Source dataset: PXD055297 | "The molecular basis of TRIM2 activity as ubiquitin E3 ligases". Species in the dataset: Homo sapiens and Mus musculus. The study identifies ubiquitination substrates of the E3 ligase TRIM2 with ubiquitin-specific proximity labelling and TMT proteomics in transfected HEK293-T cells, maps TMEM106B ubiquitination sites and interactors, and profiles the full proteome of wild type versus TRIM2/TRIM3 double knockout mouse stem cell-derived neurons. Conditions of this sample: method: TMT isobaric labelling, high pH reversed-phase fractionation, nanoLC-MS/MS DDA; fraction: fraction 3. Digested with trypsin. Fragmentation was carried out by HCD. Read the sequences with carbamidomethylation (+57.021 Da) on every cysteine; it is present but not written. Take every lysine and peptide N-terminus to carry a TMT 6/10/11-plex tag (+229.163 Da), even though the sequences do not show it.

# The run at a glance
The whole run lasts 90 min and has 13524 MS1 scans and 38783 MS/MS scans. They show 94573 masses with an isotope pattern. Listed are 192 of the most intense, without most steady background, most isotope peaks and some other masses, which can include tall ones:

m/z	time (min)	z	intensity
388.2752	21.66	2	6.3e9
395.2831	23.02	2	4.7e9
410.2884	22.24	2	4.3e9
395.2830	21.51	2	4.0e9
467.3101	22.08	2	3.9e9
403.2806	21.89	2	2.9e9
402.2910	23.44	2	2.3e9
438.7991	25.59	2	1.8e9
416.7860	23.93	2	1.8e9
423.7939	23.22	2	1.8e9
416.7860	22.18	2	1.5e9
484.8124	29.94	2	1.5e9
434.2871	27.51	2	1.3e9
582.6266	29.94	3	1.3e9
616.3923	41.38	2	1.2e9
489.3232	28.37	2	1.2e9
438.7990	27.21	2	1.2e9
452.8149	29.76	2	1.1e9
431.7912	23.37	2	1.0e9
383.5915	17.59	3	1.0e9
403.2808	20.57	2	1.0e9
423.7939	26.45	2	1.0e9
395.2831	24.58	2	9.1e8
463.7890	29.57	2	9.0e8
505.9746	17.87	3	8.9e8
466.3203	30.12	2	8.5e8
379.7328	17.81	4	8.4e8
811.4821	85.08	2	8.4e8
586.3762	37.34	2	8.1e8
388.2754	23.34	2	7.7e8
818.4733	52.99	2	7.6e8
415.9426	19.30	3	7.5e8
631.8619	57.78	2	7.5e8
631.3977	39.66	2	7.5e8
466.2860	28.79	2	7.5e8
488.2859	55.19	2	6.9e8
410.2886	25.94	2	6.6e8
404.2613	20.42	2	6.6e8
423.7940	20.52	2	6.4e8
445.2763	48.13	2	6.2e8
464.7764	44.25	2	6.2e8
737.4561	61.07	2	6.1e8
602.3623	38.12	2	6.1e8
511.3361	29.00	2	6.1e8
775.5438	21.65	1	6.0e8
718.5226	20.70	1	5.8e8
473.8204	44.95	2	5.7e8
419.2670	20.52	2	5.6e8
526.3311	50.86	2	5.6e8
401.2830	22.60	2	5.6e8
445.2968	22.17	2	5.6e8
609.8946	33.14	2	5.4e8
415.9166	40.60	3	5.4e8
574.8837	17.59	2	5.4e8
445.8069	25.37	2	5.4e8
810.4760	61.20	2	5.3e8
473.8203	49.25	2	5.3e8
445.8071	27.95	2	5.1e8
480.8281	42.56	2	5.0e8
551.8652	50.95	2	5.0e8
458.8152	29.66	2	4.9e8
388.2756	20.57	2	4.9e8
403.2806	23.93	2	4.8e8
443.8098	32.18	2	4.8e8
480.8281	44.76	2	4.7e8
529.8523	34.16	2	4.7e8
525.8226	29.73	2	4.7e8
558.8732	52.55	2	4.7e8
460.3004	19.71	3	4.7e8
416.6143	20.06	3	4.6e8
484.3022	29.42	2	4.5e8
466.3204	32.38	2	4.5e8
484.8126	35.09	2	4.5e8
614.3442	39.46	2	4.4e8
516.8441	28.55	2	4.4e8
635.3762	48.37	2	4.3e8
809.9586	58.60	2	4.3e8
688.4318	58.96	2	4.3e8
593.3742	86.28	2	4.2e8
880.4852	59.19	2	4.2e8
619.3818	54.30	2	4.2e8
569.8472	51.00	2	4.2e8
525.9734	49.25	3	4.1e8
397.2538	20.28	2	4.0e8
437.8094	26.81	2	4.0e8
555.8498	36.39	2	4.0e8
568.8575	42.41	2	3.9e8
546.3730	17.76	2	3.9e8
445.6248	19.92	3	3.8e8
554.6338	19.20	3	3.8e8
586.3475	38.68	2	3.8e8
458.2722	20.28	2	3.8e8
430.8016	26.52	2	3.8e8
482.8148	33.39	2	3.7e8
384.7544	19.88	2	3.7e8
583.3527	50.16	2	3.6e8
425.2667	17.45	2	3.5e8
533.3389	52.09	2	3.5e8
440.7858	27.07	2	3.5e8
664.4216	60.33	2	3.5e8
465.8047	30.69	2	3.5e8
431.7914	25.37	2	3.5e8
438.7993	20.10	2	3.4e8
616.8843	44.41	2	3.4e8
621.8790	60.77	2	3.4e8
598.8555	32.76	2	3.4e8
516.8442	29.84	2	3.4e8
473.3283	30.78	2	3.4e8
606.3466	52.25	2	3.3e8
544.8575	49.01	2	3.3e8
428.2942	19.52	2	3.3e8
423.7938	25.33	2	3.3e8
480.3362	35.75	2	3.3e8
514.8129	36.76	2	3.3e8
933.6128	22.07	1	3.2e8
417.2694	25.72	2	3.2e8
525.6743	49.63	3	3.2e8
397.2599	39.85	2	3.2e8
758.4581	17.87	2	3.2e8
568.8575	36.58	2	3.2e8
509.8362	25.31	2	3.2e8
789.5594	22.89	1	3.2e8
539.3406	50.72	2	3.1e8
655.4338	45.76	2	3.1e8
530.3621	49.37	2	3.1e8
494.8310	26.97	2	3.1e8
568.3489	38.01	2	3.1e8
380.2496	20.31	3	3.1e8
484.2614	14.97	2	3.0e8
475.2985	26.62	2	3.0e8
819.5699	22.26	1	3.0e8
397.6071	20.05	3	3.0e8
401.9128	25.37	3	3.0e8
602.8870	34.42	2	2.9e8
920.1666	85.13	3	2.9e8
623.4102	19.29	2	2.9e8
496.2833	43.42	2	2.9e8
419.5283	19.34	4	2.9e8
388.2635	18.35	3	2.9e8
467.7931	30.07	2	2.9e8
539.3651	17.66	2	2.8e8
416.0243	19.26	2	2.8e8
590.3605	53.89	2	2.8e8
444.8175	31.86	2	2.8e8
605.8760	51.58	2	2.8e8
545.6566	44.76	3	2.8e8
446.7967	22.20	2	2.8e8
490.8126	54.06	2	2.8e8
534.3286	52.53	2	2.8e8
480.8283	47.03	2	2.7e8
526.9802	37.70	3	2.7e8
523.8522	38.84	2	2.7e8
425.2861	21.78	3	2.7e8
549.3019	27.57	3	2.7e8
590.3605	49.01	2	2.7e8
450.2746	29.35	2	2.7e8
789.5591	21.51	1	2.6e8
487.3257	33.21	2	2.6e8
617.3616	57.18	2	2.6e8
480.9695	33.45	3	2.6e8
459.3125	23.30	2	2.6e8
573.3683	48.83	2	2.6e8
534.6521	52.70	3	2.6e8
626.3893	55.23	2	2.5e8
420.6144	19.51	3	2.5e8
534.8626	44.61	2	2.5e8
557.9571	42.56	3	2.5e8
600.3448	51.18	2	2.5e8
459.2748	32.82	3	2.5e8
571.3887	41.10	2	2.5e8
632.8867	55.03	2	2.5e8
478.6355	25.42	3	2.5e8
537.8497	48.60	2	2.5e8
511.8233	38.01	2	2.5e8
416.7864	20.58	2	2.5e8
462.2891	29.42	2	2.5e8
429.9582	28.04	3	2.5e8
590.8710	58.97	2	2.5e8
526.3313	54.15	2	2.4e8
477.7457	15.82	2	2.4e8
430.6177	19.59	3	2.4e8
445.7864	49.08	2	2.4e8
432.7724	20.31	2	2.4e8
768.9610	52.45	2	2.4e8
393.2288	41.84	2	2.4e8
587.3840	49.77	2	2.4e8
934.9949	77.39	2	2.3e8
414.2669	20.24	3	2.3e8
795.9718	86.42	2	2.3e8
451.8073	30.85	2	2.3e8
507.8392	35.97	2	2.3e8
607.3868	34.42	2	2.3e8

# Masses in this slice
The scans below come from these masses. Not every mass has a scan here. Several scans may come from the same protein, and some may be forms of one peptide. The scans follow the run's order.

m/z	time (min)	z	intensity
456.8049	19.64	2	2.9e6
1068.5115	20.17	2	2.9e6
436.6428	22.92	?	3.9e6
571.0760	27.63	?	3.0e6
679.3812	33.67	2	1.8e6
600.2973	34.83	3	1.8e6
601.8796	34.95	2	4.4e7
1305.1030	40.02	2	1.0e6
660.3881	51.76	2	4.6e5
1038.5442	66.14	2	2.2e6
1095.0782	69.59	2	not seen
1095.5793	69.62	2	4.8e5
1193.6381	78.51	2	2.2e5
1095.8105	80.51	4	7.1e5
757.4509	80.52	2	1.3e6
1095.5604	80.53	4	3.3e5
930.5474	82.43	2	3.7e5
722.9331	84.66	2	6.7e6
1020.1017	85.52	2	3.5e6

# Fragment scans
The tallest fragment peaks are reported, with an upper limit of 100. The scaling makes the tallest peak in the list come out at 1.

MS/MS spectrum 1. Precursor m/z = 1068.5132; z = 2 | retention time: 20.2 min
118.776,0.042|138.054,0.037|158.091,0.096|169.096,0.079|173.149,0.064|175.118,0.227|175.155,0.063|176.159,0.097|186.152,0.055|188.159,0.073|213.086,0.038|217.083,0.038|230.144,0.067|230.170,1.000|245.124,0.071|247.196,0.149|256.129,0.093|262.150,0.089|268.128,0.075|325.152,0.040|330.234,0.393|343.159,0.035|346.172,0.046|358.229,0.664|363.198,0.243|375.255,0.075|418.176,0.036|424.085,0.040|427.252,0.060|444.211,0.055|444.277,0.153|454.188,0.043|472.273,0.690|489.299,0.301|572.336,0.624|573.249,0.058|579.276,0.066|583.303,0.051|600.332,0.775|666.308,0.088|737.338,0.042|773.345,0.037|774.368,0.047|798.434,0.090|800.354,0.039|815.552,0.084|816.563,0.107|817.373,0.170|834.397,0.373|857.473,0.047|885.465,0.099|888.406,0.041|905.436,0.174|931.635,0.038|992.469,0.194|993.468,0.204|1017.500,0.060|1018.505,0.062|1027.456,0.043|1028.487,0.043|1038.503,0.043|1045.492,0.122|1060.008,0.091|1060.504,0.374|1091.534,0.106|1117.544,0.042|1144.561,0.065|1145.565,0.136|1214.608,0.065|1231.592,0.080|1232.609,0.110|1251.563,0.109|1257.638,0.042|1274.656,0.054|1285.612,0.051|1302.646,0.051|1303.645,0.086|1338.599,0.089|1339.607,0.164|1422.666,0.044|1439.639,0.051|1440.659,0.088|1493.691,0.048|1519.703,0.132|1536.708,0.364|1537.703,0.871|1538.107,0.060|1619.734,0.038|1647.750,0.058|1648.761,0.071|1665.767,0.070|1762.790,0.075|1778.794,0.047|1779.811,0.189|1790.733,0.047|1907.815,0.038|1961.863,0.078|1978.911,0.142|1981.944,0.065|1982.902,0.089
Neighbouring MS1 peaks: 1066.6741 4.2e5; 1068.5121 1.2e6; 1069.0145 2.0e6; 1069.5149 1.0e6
Candidates, best first: {"QNQPTSCVSAPASSETSR": 0.99}
From: E3 SUMO-protein ligase RanBP2 (Ranbp2, Q9ERU9)
Explained peaks:
- whole tag, 230.170
- b3+, 600.332
- b2+, 472.273
- b1+, 358.229
- a3+, 572.336
- a1+, 330.234
- y8+, 834.397
- y15+, 1536.708
- y3+, 363.198
- y1+, 175.118
- y10+ 13C, 993.468
- y10+, 992.469
- y9+, 905.436
- y8-NH3+, 817.373
- a2+, 444.277
- b7+, 1045.492
- y12+, 1251.563
- y11+, 1091.534
- b6+, 885.465
- y1-NH3+, 158.091
- internal SAP, 256.129
- precursor-NH3++, 1060.008
- b5+, 798.434
- y13+, 1338.599
- y2+, 262.150
- y6+, 666.308
- b9+, 1231.592
- internal AP, 169.096
- y16-NH3+ 13C, 1648.761
- y2-NH3+, 245.124
- y5+, 579.276
- b8+, 1144.561
- a7+ 13C, 1018.505
- a7+, 1017.500
- internal PASSET, 573.249
- y16-NH3+, 1647.750
- y9-H2O++, 444.211
- b10-NH3+, 1285.612
- b10+, 1302.646
- y14+, 1439.639
- b3-NH3+, 583.303
- a6+, 857.473
- y17+, 1778.794
- y3-NH3+, 346.172
- y7+, 737.338
- y9-NH3+, 888.406
- internal SE, 217.083
- internal CVSA, 418.176
- internal PASS, 343.159

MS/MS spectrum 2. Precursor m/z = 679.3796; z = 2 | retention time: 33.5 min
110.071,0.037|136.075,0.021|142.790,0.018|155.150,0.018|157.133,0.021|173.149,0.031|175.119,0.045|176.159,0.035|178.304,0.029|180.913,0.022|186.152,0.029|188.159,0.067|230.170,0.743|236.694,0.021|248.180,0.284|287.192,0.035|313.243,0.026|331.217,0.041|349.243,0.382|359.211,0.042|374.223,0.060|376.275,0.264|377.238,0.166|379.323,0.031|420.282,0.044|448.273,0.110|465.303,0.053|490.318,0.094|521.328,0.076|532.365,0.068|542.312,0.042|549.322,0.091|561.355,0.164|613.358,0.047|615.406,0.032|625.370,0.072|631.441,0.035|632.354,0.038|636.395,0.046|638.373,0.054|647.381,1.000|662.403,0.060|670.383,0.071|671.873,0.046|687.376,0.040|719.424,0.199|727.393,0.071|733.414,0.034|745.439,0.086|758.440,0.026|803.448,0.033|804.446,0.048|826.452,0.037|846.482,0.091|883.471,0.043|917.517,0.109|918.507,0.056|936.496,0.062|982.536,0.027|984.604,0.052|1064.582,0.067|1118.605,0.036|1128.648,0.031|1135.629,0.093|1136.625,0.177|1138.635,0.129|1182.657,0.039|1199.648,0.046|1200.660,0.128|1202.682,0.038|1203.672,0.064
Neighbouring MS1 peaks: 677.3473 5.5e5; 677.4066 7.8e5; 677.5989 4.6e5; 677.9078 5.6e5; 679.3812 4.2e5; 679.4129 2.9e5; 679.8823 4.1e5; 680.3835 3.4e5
Candidates, best first: {"FATM[Oxidation]TANK": 0.99}
From: E3 SUMO-protein ligase RanBP2 (Ranbp2, Q9ERU9)
Explained peaks:
- precursor-CH4SO++, 647.381
- whole tag, 230.170
- a1+, 349.243
- y1+, 376.275
- b1+, 377.238
- y3+, 561.355
- b2+, 448.273
- y2+, 490.318
- y6-CH4SO+, 846.482
- b3+, 549.322
- y5-CH4SO+, 745.439
- a3+, 521.328
- y4+, 662.403
- b6-CH4SO+, 804.446
- a2+, 420.282

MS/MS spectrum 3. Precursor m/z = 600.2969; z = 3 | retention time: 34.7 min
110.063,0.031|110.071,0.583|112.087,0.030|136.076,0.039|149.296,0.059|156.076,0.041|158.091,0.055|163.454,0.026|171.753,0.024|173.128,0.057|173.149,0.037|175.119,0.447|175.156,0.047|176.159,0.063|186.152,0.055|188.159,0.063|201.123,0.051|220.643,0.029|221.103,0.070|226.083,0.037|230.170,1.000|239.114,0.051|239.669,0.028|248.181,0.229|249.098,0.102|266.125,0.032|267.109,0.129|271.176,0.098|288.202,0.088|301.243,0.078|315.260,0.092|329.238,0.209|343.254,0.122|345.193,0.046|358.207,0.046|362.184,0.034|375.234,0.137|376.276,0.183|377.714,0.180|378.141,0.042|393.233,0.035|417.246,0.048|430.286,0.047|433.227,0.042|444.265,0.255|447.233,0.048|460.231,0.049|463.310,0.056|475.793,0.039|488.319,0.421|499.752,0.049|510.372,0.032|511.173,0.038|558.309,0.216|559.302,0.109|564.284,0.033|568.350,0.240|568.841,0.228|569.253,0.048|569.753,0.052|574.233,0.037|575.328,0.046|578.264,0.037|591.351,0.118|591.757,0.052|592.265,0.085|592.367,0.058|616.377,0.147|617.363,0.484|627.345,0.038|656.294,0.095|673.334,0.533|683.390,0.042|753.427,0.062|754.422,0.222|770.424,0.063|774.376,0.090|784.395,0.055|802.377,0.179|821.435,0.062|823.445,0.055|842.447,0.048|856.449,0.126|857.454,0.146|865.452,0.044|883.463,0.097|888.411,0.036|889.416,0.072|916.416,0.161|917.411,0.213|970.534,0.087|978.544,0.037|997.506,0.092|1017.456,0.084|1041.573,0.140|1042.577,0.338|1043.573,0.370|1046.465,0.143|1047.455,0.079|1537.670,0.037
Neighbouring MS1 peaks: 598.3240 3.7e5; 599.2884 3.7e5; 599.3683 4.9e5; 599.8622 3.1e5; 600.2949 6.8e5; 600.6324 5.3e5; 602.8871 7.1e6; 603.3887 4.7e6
Candidates, best first: {"VDNDENEHQ[Deamidated]LSLR": 0.98}
From: Nucleophosmin (Npm1, Q61937)
Explained peaks:
- whole tag, 230.170
- imm. H, 110.071
- b4+, 673.334
- y5+, 617.363
- y1+, 175.119
- y4+, 488.319
- b2+, 444.265
- y6+, 754.422
- b3+, 558.309
- b1+, 329.238
- y6++, 377.714
- b5+, 802.377
- b6+, 916.416
- y3+, 375.234
- internal EH, 267.109
- internal EH-H2O, 249.098
- y2-NH3+, 271.176
- y7+, 883.463
- y8+, 997.506
- y2+, 288.202
- a1+, 301.243
- internal LS-CO, 173.128
- y1-NH3+, 158.091
- internal EH-CO, 239.114
- internal LS, 201.123
- y3-NH3+, 358.207
- y7-H2O+, 865.452
- y7-H2O++, 433.227
- imm. R-NH3, 112.087

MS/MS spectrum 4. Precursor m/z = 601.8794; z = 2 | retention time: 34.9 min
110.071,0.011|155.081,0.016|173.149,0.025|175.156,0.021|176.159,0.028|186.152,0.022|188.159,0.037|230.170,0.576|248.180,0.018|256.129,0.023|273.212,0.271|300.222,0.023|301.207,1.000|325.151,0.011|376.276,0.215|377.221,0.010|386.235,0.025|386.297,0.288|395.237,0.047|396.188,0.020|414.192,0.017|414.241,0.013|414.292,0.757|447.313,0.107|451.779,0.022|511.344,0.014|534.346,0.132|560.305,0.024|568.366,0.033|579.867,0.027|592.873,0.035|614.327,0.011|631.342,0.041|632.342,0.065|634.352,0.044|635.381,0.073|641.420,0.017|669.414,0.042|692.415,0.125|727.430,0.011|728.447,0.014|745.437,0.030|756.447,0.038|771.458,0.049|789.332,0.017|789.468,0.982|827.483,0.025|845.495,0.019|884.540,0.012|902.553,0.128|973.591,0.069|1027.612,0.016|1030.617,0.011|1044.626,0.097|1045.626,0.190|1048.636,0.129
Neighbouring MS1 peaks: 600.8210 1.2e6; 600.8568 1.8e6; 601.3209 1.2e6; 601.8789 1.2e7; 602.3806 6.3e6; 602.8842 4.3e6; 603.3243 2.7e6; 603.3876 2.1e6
Candidates, best first: {"ALPGTSAK": 0.99}
From: E3 SUMO-protein ligase RanBP2 (Ranbp2, Q9ERU9) (or a close relative)
Explained peaks:
- b1+, 301.207
- y6+, 789.468
- b2+, 414.292
- whole tag, 230.170
- a2+, 386.297
- a1+, 273.212
- y1+, 376.276
- y3+, 534.346
- y7+, 902.553
- y5+, 692.415
- y2+, 447.313
- y6-H2O+, 771.458
- y6++, 395.237
- b5+, 669.414
- b6+, 756.447
- precursor-H2O++, 592.873
- b4+, 568.366
- y6-H2O++, 386.235
- b7+, 827.483
- internal PGT, 256.129
- y7++, 451.779
- a5+, 641.420
- internal PG, 155.081
- b3+, 511.344
- a6+, 728.447
- y7-H2O+, 884.540

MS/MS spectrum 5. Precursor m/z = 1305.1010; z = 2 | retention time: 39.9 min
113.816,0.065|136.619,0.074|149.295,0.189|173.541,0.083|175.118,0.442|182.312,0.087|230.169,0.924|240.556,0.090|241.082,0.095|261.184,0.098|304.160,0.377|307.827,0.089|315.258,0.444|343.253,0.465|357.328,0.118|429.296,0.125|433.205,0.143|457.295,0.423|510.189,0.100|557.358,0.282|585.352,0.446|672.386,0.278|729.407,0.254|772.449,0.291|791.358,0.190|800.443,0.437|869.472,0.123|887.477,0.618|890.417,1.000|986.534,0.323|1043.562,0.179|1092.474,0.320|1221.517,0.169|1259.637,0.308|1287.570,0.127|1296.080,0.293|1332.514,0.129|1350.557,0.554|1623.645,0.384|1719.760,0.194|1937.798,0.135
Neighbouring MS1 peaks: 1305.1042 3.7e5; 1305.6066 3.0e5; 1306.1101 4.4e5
Candidates, best first: {"LNQSGASVGTDEESDVTQEEER": 0.99}
From: E3 SUMO-protein ligase RanBP2 (Ranbp2, Q9ERU9)
Explained peaks:
- y7+, 890.417
- whole tag, 230.169
- b7+, 887.477
- y11+, 1350.557
- b1+, 343.253
- b3+, 585.352
- a1+, 315.258
- y1+, 175.118
- b6+, 800.443
- b2+, 457.295
- y14+, 1623.645
- y2+, 304.160
- b8+, 986.534
- y9+, 1092.474
- b11+, 1259.637
- precursor-H2O++, 1296.080
- a6+, 772.449
- a3+, 557.358
- b4+, 672.386
- b5+, 729.407
- b9+, 1043.562
- y10+, 1221.517
- y3+, 433.205
- y18+, 1937.798
- a2+, 429.296
- b7-H2O+, 869.472

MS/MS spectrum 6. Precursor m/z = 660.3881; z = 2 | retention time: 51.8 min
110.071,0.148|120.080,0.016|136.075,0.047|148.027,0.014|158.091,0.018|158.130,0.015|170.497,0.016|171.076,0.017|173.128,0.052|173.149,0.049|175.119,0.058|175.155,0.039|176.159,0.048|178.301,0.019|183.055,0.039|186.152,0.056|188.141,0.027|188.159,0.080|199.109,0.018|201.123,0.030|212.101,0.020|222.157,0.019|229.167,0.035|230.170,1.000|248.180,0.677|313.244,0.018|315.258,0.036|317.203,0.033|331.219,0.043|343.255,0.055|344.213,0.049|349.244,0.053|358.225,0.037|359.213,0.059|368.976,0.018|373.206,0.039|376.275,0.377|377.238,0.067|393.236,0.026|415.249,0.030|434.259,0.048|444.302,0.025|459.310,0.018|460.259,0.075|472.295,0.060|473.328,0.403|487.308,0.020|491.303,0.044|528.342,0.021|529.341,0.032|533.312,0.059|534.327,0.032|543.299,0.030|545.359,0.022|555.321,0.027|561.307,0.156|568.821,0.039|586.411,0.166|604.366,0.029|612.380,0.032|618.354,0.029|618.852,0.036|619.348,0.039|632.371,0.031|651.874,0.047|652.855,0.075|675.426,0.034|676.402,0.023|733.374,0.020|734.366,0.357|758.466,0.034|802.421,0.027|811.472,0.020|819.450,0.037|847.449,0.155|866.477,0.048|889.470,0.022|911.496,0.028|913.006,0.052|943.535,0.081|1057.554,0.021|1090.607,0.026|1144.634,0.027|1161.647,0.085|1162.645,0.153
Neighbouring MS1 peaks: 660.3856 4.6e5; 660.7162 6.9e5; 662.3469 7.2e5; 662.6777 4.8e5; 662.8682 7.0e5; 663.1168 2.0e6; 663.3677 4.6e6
Candidates, best first: {"FGQGDLPK": 0.99}
From: E3 SUMO-protein ligase RanBP2 (Ranbp2, Q9ERU9)
Explained peaks:
- whole tag, 230.170
- y2+, 473.328
- y1+, 376.275
- b5+, 734.366
- y3+, 586.411
- b6+, 847.449
- y7+, 943.535
- b1+, 377.238
- a1+, 349.244
- b2+, 434.259
- precursor-NH3++, 651.874
- a6+, 819.450
- y5+, 758.466
- a3+, 534.327
- imm. F, 120.080

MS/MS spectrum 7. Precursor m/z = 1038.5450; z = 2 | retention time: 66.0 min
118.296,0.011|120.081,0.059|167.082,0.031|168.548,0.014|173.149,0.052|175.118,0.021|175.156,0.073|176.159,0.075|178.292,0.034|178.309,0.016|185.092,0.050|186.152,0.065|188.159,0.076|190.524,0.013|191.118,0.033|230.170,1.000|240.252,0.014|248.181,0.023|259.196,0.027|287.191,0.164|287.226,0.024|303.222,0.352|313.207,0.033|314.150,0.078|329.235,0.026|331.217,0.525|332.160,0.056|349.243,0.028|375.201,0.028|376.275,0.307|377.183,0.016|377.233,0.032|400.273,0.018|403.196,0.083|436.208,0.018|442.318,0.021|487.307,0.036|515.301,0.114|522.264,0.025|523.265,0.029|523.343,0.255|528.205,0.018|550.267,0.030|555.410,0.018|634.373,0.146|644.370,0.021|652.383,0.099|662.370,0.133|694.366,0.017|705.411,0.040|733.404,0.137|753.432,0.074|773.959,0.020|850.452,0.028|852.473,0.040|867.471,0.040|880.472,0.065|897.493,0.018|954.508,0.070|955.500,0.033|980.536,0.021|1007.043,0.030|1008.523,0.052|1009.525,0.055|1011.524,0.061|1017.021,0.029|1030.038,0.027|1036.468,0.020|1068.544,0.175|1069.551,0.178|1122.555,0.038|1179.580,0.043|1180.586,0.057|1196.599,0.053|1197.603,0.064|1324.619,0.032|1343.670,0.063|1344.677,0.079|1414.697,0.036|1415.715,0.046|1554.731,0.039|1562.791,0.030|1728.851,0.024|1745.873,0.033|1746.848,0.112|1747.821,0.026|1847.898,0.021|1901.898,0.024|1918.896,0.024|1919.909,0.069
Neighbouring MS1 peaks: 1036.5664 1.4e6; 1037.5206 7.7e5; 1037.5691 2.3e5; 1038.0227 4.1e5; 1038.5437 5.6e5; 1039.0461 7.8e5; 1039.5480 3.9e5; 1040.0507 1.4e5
Candidates, best first: {"TPSFAFQGGSNTEFK": 0.99}
From: E3 SUMO-protein ligase RanBP2 (Ranbp2, Q9ERU9)
Explained peaks:
- whole tag, 230.170
- b1+, 331.217
- a1+, 303.222
- y1+, 376.275
- y2+, 523.343
- y8+ 13C, 1069.551
- y8+, 1068.544
- y3-H2O+, 634.373
- b5+, 733.404
- b4+, 662.370
- b3+, 515.301
- y3+, 652.383
- internal PSFA, 403.196
- y10+ 13C, 1344.677
- internal PSF-H2O, 314.150
- y4+, 753.432
- y6+, 954.508
- b6+, 880.472
- y9+ 13C, 1197.603
- y10+, 1343.670
- y7+, 1011.524
- imm. F, 120.081
- y9-NH3+ 13C, 1180.586
- internal PSF, 332.160
- b7+ 13C, 1009.525
- y9+, 1196.599
- b7+, 1008.523
- internal PS, 185.092
- y9-NH3+, 1179.580
- a6+, 852.473
- a5+, 705.411
- y5+, 867.471
- b9+, 1122.555
- a3+, 487.307
- y11+, 1414.697
- y14+, 1745.873
- internal PS-H2O, 167.082
- internal PSFAF, 550.267
- y5-NH3+, 850.452
- precursor-NH3++, 1030.038
- y14-NH3+, 1728.851
- a7+, 980.536
- a2+, 400.273

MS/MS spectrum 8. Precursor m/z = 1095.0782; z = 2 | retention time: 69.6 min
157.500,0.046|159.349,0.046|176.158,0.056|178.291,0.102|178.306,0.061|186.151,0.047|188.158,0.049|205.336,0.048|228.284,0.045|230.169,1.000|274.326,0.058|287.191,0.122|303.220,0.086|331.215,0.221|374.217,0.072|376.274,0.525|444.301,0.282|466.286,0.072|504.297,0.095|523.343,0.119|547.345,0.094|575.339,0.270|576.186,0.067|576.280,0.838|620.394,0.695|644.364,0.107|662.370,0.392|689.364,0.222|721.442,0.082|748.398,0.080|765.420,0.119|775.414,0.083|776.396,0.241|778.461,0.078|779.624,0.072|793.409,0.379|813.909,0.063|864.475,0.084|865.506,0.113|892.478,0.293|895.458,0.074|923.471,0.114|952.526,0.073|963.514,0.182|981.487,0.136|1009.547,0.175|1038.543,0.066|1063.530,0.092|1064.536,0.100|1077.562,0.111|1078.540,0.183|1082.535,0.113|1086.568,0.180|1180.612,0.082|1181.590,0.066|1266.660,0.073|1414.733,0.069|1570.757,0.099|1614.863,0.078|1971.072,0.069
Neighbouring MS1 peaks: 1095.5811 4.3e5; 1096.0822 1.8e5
Candidates, best first: {"GSSDLSFGTVGSSGTPFK": 0.99}
From: Histone-lysine N-methyltransferase SETD1B (Setd1b, Q8CFT2)
Explained peaks:
- whole tag, 230.169
- b4+, 576.280
- y3+, 620.394
- y1+, 376.274
- b6+, 776.396
- b5+, 689.364
- precursor-NH3++, 1086.568
- y8+, 1009.547
- b1+, 287.191
- y2+, 523.343
- b7+, 923.471
- b9-H2O+ 13C, 1064.536
- b9-H2O+, 1063.530
- y4+, 721.442
- b10+, 1180.612
- a6+, 748.398
- y5+, 778.461
- y7+, 952.526

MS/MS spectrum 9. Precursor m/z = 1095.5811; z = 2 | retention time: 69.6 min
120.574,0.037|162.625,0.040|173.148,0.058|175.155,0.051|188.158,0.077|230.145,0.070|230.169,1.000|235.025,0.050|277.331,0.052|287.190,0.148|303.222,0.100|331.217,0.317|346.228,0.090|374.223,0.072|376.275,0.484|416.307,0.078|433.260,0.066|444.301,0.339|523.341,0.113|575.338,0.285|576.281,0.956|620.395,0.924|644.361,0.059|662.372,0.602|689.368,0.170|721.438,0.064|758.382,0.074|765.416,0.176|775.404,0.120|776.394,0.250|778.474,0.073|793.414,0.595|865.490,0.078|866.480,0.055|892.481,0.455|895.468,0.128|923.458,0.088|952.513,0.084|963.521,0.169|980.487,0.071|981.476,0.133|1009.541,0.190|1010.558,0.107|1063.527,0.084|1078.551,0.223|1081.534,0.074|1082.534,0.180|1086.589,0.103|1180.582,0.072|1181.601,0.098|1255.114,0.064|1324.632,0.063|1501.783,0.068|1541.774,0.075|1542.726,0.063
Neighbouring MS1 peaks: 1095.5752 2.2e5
Candidates, best first: {"GSSDLSFGTVGSSGTPFK with an M+1 precursor": 0.99}
From: Histone-lysine N-methyltransferase SETD1B (Setd1b, Q8CFT2)
Explained peaks:
- whole tag, 230.169
- b4+, 576.281
- y3+, 620.395
- y1+, 376.275
- b6+, 776.394
- y8+, 1009.541
- b9+ 13C, 1082.534
- b5+, 689.368
- b1+, 287.190
- a7+, 895.468
- y2+, 523.341
- a2+, 346.228
- b7+, 923.458
- y7+, 952.513
- b9-H2O+, 1063.527
- y6+, 865.490
- b6-H2O+, 758.382
- b9+, 1081.534
- y5+, 778.474
- b2+, 374.223
- b10+, 1180.582
- b8+, 980.487
- a3+, 433.260
- y4+, 721.438
- b12+, 1324.632

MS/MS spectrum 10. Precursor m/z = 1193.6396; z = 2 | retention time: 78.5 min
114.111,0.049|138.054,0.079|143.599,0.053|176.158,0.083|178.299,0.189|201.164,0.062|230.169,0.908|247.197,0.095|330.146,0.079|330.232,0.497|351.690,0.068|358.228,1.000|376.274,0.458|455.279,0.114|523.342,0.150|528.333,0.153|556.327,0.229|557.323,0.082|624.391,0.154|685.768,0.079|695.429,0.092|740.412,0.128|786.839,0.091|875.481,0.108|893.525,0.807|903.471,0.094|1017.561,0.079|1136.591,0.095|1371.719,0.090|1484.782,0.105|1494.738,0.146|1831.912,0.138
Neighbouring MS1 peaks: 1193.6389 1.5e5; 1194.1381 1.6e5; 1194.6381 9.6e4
Candidates, best first: {"QPTPSYLFSQDPTATFK": 0.99}
From: Histone-lysine N-methyltransferase SETD1B (Setd1b, Q8CFT2)
Explained peaks:
- b1+, 358.228
- whole tag, 230.169
- y6+, 893.525
- a1+, 330.232
- y1+, 376.274
- b3+, 556.327
- y3+, 624.391
- a3+, 528.333
- y2+, 523.342
- b5+, 740.412
- b2+, 455.279
- a6+, 875.481
- b6+, 903.471
- y4+, 695.429

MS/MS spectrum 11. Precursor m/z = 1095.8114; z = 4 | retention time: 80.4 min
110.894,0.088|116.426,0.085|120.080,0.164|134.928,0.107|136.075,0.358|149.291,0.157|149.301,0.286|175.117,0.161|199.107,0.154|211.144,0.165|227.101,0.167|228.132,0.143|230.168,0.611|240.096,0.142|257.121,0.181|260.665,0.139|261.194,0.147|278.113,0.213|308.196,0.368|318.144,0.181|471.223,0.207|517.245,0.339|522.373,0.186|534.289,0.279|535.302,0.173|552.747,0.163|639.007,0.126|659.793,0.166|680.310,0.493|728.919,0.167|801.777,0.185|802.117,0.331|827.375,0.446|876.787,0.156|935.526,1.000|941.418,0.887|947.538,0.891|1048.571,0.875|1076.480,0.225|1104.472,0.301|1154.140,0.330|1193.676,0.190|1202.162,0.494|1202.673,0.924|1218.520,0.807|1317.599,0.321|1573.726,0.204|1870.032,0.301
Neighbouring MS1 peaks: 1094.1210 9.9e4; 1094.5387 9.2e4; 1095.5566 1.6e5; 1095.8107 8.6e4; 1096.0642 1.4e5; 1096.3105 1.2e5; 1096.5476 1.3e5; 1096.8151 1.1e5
Candidates, best first: {"GDDYFNYNVQQTSTNPPLPEPGYFTKPPLVAHASR with an M+1 precursor": 0.85, "anything else": 0.15}
From: E3 SUMO-protein ligase RanBP2 (Ranbp2, Q9ERU9)
Explained peaks:
- y15++, 935.526
- y20++ 13C, 1202.673
- y9+, 947.538
- b6+, 941.418
- y17++, 1048.571
- b8+, 1218.520
- whole tag, 230.168
- y20++, 1202.162
- b4+, 680.310
- b5+, 827.375
- internal PPL, 308.196
- imm. Y, 136.075
- b3+, 517.245
- y20+++ 13C, 802.117
- b9+, 1317.599
- b7+, 1104.472
- y15+, 1870.032
- internal PPLPE, 534.289
- a7+, 1076.480
- internal NY, 278.113
- b11+, 1573.726
- y20-NH3++, 1193.676
- y20+++, 801.777
- internal PGY, 318.144
- internal QQ, 257.121
- internal PE, 227.101
- internal PL, 211.144
- imm. F, 120.080
- y1+, 175.117
- internal PE-CO, 199.107
- internal VQ, 228.132

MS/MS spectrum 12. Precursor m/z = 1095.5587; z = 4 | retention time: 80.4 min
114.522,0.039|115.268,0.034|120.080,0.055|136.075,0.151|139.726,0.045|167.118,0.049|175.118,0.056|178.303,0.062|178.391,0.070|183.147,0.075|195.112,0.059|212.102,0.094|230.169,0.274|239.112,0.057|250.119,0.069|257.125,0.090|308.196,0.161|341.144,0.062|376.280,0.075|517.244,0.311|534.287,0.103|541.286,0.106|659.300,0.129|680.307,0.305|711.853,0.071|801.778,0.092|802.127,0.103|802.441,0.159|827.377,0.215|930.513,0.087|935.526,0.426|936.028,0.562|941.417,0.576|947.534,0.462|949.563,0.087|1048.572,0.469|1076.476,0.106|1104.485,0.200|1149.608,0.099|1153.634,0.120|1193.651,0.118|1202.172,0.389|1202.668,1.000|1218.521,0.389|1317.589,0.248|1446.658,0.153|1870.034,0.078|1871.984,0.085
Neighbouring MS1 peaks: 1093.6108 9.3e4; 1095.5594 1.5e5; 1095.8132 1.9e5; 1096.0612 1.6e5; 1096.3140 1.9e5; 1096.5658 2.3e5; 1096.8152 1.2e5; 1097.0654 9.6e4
Candidates, best first: {"GDDYFNYNVQQTSTNPPLPEPGYFTKPPLVAHASR": 0.90}
From: E3 SUMO-protein ligase RanBP2 (Ranbp2, Q9ERU9)
Explained peaks:
- y20++ 13C, 1202.668
- b6+, 941.417
- y15++ 13C, 936.028
- y17++, 1048.572
- y9+, 947.534
- y15++, 935.526
- b8+, 1218.521
- y20++, 1202.172
- b3+, 517.244
- b4+, 680.307
- whole tag, 230.169
- b9+, 1317.589
- b5+, 827.377
- b7+, 1104.485
- internal PPL, 308.196
- imm. Y, 136.075
- y19++, 1153.634
- y20-NH3++, 1193.651
- y5+, 541.286
- internal PPLPE, 534.287
- internal NP, 212.102
- y20+++, 801.778
- internal QQ, 257.125
- y9-NH3+, 930.513
- y15+, 1870.034
- internal PP, 195.112
- y1+, 175.118
- imm. F, 120.080
- internal PP-CO, 167.118

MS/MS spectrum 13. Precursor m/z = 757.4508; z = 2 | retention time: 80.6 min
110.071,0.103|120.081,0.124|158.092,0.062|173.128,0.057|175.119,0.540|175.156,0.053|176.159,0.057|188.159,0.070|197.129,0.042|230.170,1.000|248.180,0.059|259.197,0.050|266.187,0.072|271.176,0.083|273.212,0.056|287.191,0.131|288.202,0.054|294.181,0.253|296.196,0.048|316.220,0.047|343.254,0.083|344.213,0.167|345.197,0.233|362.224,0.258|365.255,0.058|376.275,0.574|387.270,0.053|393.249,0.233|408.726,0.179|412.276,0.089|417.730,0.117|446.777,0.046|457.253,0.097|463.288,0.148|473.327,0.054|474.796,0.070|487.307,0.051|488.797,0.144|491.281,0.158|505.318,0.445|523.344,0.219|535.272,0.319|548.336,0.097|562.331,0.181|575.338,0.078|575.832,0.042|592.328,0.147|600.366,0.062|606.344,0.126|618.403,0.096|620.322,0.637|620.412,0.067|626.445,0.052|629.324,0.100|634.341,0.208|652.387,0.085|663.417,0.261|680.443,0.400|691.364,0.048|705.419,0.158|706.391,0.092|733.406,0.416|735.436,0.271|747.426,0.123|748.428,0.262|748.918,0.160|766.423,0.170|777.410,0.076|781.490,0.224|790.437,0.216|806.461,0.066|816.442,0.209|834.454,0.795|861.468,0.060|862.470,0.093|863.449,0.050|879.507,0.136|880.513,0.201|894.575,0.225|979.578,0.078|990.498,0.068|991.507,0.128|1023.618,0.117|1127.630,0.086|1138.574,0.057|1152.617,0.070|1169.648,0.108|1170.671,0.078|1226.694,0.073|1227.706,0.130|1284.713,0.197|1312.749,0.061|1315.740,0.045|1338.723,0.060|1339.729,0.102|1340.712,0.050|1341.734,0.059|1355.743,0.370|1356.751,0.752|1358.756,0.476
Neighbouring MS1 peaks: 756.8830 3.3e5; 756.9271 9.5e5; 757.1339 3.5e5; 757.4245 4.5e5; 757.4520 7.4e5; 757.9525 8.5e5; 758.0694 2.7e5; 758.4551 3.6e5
Candidates, best first: {"GGFEITPPVVLR": 0.99}
From: Nucleophosmin (Npm1, Q61937)
Explained peaks:
- whole tag, 230.170
- b6+, 834.454
- b4+, 620.322
- y1+, 175.119
- b5+, 733.406
- y6+, 680.443
- y6-NH3+, 663.417
- internal PPV, 294.181
- internal PPVV, 393.249
- y8+, 894.575
- y7+, 781.490
- b6-H2O+, 816.442
- b2+, 344.213
- b3+, 491.281
- a3+, 463.288
- a4+, 592.328
- b1+, 287.191
- y11+, 1227.706
- imm. F, 120.081
- y9+, 1023.618
- b9+, 1127.630
- y2-NH3+, 271.176
- b10+, 1226.694
- a6+, 806.461
- y1-NH3+, 158.092
- y2+, 288.202
- y3+, 387.270
- a1+, 259.197
- internal PVV, 296.196
- a2+, 316.220

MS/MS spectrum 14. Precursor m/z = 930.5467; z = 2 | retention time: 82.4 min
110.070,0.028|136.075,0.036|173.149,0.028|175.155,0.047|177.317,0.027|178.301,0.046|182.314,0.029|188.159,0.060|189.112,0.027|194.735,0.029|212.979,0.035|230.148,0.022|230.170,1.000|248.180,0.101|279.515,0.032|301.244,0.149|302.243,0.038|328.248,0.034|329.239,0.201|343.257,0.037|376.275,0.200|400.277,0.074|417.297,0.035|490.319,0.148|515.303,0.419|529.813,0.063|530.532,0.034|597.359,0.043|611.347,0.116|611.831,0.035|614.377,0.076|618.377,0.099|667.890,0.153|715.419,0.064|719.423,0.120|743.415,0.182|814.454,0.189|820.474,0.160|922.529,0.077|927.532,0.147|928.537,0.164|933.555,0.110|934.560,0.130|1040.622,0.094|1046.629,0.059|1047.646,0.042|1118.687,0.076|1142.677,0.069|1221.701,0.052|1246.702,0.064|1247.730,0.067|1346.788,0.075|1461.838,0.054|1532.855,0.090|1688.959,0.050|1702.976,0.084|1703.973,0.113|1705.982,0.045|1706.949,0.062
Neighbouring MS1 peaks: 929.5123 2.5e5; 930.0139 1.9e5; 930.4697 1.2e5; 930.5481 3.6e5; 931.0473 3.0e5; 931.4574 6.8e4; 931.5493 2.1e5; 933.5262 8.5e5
Candidates, best first: {"VADVEALLTTQNK": 0.99}
From: Bifunctional heparan sulfate N-deacetylase/N-sulfotransferase 2 (Ndst2, P52850)
Explained peaks:
- whole tag, 230.170
- b3+, 515.303
- b1+, 329.239
- y1+, 376.275
- b6+, 814.454
- b5+, 743.415
- b7+ 13C, 928.537
- y5+, 820.474
- a1+, 301.244
- y2+, 490.319
- b7+, 927.532
- y6+ 13C, 934.560
- y4+, 719.423
- y6+, 933.555
- y3+, 618.377
- b8+, 1040.622
- b4+, 614.377
- b2+, 400.277
- a5+, 715.419
- y9+, 1246.702
- y7+, 1046.629

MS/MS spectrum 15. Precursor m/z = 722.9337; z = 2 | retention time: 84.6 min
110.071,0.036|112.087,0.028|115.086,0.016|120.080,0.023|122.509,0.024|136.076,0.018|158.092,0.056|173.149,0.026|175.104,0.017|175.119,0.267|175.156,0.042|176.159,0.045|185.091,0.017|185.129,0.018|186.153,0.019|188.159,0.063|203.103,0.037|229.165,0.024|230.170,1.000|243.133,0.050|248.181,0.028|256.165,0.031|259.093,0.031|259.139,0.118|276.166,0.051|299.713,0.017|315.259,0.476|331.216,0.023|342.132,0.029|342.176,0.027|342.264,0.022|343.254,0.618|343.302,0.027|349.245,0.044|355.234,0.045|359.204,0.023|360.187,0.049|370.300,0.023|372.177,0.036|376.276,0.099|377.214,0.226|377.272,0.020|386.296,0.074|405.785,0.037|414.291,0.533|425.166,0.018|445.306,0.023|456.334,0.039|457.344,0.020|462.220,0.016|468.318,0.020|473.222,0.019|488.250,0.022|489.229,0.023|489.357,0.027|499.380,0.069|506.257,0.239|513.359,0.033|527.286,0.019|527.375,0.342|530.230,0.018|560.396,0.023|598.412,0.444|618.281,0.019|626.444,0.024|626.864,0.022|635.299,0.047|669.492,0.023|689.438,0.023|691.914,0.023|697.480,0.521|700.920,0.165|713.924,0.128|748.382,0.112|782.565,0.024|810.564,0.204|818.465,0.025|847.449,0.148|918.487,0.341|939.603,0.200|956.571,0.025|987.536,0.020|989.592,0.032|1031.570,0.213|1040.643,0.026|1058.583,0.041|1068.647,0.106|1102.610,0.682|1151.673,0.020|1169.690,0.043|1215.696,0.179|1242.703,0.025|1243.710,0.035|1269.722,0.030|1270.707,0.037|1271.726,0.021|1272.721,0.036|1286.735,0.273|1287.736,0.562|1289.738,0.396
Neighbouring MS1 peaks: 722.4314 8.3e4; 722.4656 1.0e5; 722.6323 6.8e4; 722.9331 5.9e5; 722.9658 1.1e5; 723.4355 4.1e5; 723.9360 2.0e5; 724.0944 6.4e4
Candidates, best first: {"IAIAVLEETTR": 0.99}
From: E3 SUMO-protein ligase RanBP2 (Ranbp2, Q9ERU9)
Explained peaks:
- whole tag, 230.170
- y10+, 1102.610
- b1+, 343.254
- b2+, 414.291
- b5+, 697.480
- a1+, 315.259
- b4+, 598.412
- b3+, 527.375
- y8+, 918.487
- y1+, 175.119
- y4+, 506.257
- y3+, 377.214
- y9+, 1031.570
- b6+, 810.564
- b7+, 939.603
- y7+, 847.449
- precursor-H2O++, 713.924
- y2-NH3+, 259.139
- y6+, 748.382
- b8+, 1068.647
- a2+, 386.296
- a3+, 499.380
- y1-NH3+, 158.092
- y2+, 276.166
- internal LE, 243.133
- y3-NH3+, 360.187
- y5+, 635.299
- internal AIAV, 355.234
- b9+, 1169.690
- internal TT, 203.103
- internal LEE, 372.177
- internal AIA, 256.165
- internal EE, 259.093
- imm. R-NH3, 112.087
- a6+, 782.565
- y4-NH3+, 489.229
- y3-H2O+, 359.204
- y4-H2O+, 488.250
- internal LEET, 473.222
- internal AI, 185.129
- internal TT-H2O, 185.091

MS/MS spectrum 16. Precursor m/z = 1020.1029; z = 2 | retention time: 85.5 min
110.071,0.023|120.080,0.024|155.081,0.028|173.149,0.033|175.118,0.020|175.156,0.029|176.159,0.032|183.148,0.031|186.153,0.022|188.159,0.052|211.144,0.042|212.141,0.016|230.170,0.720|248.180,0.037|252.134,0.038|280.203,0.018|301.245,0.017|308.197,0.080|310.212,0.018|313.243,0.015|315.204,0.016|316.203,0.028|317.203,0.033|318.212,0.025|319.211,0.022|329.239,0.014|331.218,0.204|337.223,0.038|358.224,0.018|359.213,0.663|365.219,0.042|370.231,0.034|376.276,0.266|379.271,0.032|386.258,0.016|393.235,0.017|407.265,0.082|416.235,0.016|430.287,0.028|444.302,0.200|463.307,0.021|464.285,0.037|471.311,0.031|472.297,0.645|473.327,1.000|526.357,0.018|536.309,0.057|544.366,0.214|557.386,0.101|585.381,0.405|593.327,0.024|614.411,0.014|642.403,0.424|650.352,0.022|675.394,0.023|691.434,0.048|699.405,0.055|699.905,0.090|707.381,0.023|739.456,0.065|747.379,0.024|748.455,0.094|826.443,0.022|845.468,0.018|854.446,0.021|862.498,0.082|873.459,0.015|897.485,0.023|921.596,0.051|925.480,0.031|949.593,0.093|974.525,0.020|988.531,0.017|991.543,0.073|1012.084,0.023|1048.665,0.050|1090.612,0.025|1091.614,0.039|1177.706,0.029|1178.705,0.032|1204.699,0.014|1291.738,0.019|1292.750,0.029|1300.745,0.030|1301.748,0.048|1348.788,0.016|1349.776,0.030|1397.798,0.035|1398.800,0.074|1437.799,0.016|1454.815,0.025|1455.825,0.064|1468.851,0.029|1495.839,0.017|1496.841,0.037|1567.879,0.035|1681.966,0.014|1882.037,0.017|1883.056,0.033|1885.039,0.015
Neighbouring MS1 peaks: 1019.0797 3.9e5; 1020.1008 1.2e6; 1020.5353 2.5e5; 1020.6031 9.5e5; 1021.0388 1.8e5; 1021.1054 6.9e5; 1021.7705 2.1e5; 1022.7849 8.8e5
Candidates, best first: {"ELLGPPLVENGFAPK": 0.99}
From: E3 SUMO-protein ligase RanBP2 (Ranbp2, Q9ERU9)
Explained peaks:
- y2+, 473.327
- whole tag, 230.170
- b1+, 359.213
- b2+, 472.297
- b4+, 642.403
- b3+, 585.381
- y1+, 376.276
- y3+, 544.366
- a1+, 331.218
- a2+, 444.302
- a3+, 557.386
- y5+, 748.455
- b7+, 949.593
- y11++ 13C, 699.905
- internal PPLV, 407.265
- y6+, 862.498
- internal PPL, 308.197
- y7+, 991.543
- b5+, 739.456
- internal PPLVE, 536.309
- y11++, 699.405
- a7+, 921.596
- b8+, 1048.665
- y4+, 691.434
- internal PL, 211.144
- internal LGPP, 365.219
- internal GPP, 252.134
- y11+, 1397.798
- b9+ 13C, 1178.705
- internal PL-CO, 183.148
- y10+, 1300.745
- b10+ 13C, 1292.750
- b9+, 1177.706
- internal GP, 155.081
- y8+, 1090.612
- y12+, 1454.815
- imm. F, 120.080
- internal PPLVEN, 650.352
- b10+, 1291.738
- y3-H2O+, 526.357
- internal PLV, 310.212
- y6-NH3+, 845.468
- b12+, 1495.839
- y12-NH3+, 1437.799
- a4+, 614.411

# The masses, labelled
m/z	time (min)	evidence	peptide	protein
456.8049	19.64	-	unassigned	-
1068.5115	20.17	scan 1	QNQPTSCVSAPASSETSR	Ranbp2
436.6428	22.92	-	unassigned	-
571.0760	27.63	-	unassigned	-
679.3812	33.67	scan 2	FATM[Oxidation]TANK	Ranbp2
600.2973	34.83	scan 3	VDNDENEHQ[Deamidated]LSLR	Npm1
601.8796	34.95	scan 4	ALPGTSAK	Ranbp2 (or a close relative)
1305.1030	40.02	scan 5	LNQSGASVGTDEESDVTQEEER	Ranbp2
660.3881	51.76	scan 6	FGQGDLPK	Ranbp2
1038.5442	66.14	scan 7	TPSFAFQGGSNTEFK	Ranbp2
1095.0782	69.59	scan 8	GSSDLSFGTVGSSGTPFK	Setd1b
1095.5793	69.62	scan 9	GSSDLSFGTVGSSGTPFK with an M+1 precursor	Setd1b
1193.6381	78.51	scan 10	QPTPSYLFSQDPTATFK	Setd1b
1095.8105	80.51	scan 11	GDDYFNYNVQQTSTNPPLPEPGYFTKPPLVAHASR with an M+1 precursor	Ranbp2
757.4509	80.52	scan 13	GGFEITPPVVLR	Npm1
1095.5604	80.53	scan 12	GDDYFNYNVQQTSTNPPLPEPGYFTKPPLVAHASR	Ranbp2
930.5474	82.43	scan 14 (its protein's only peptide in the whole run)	VADVEALLTTQNK	Ndst2 (rests on one peptide)
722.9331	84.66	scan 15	IAIAVLEETTR	Ranbp2
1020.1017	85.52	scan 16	ELLGPPLVENGFAPK	Ranbp2

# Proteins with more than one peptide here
- Scans 1, 2, 4, 5, 6, 7, 11, 12, 15 and 16: 9 peptides of E3 SUMO-protein ligase RanBP2 (Ranbp2, Q9ERU9). These scans cover residues 543-550, 957-991, 1379-1393, 1403-1410, 1449-1456, 1587-1604, 1704-1718, 2121-2142 and 2304-2314 of its 3053 residues. 1 of the peptides could also come from a close relative.
- Scans 3 and 13: 2 peptides of Nucleophosmin (Npm1, Q61937). These scans cover residues 33-45 and 90-101 of its 292 residues.
- Scans 8, 9 and 10: 2 peptides of Histone-lysine N-methyltransferase SETD1B (Setd1b, Q8CFT2). These scans cover residues 292-308 and 343-360 of its 1985 residues.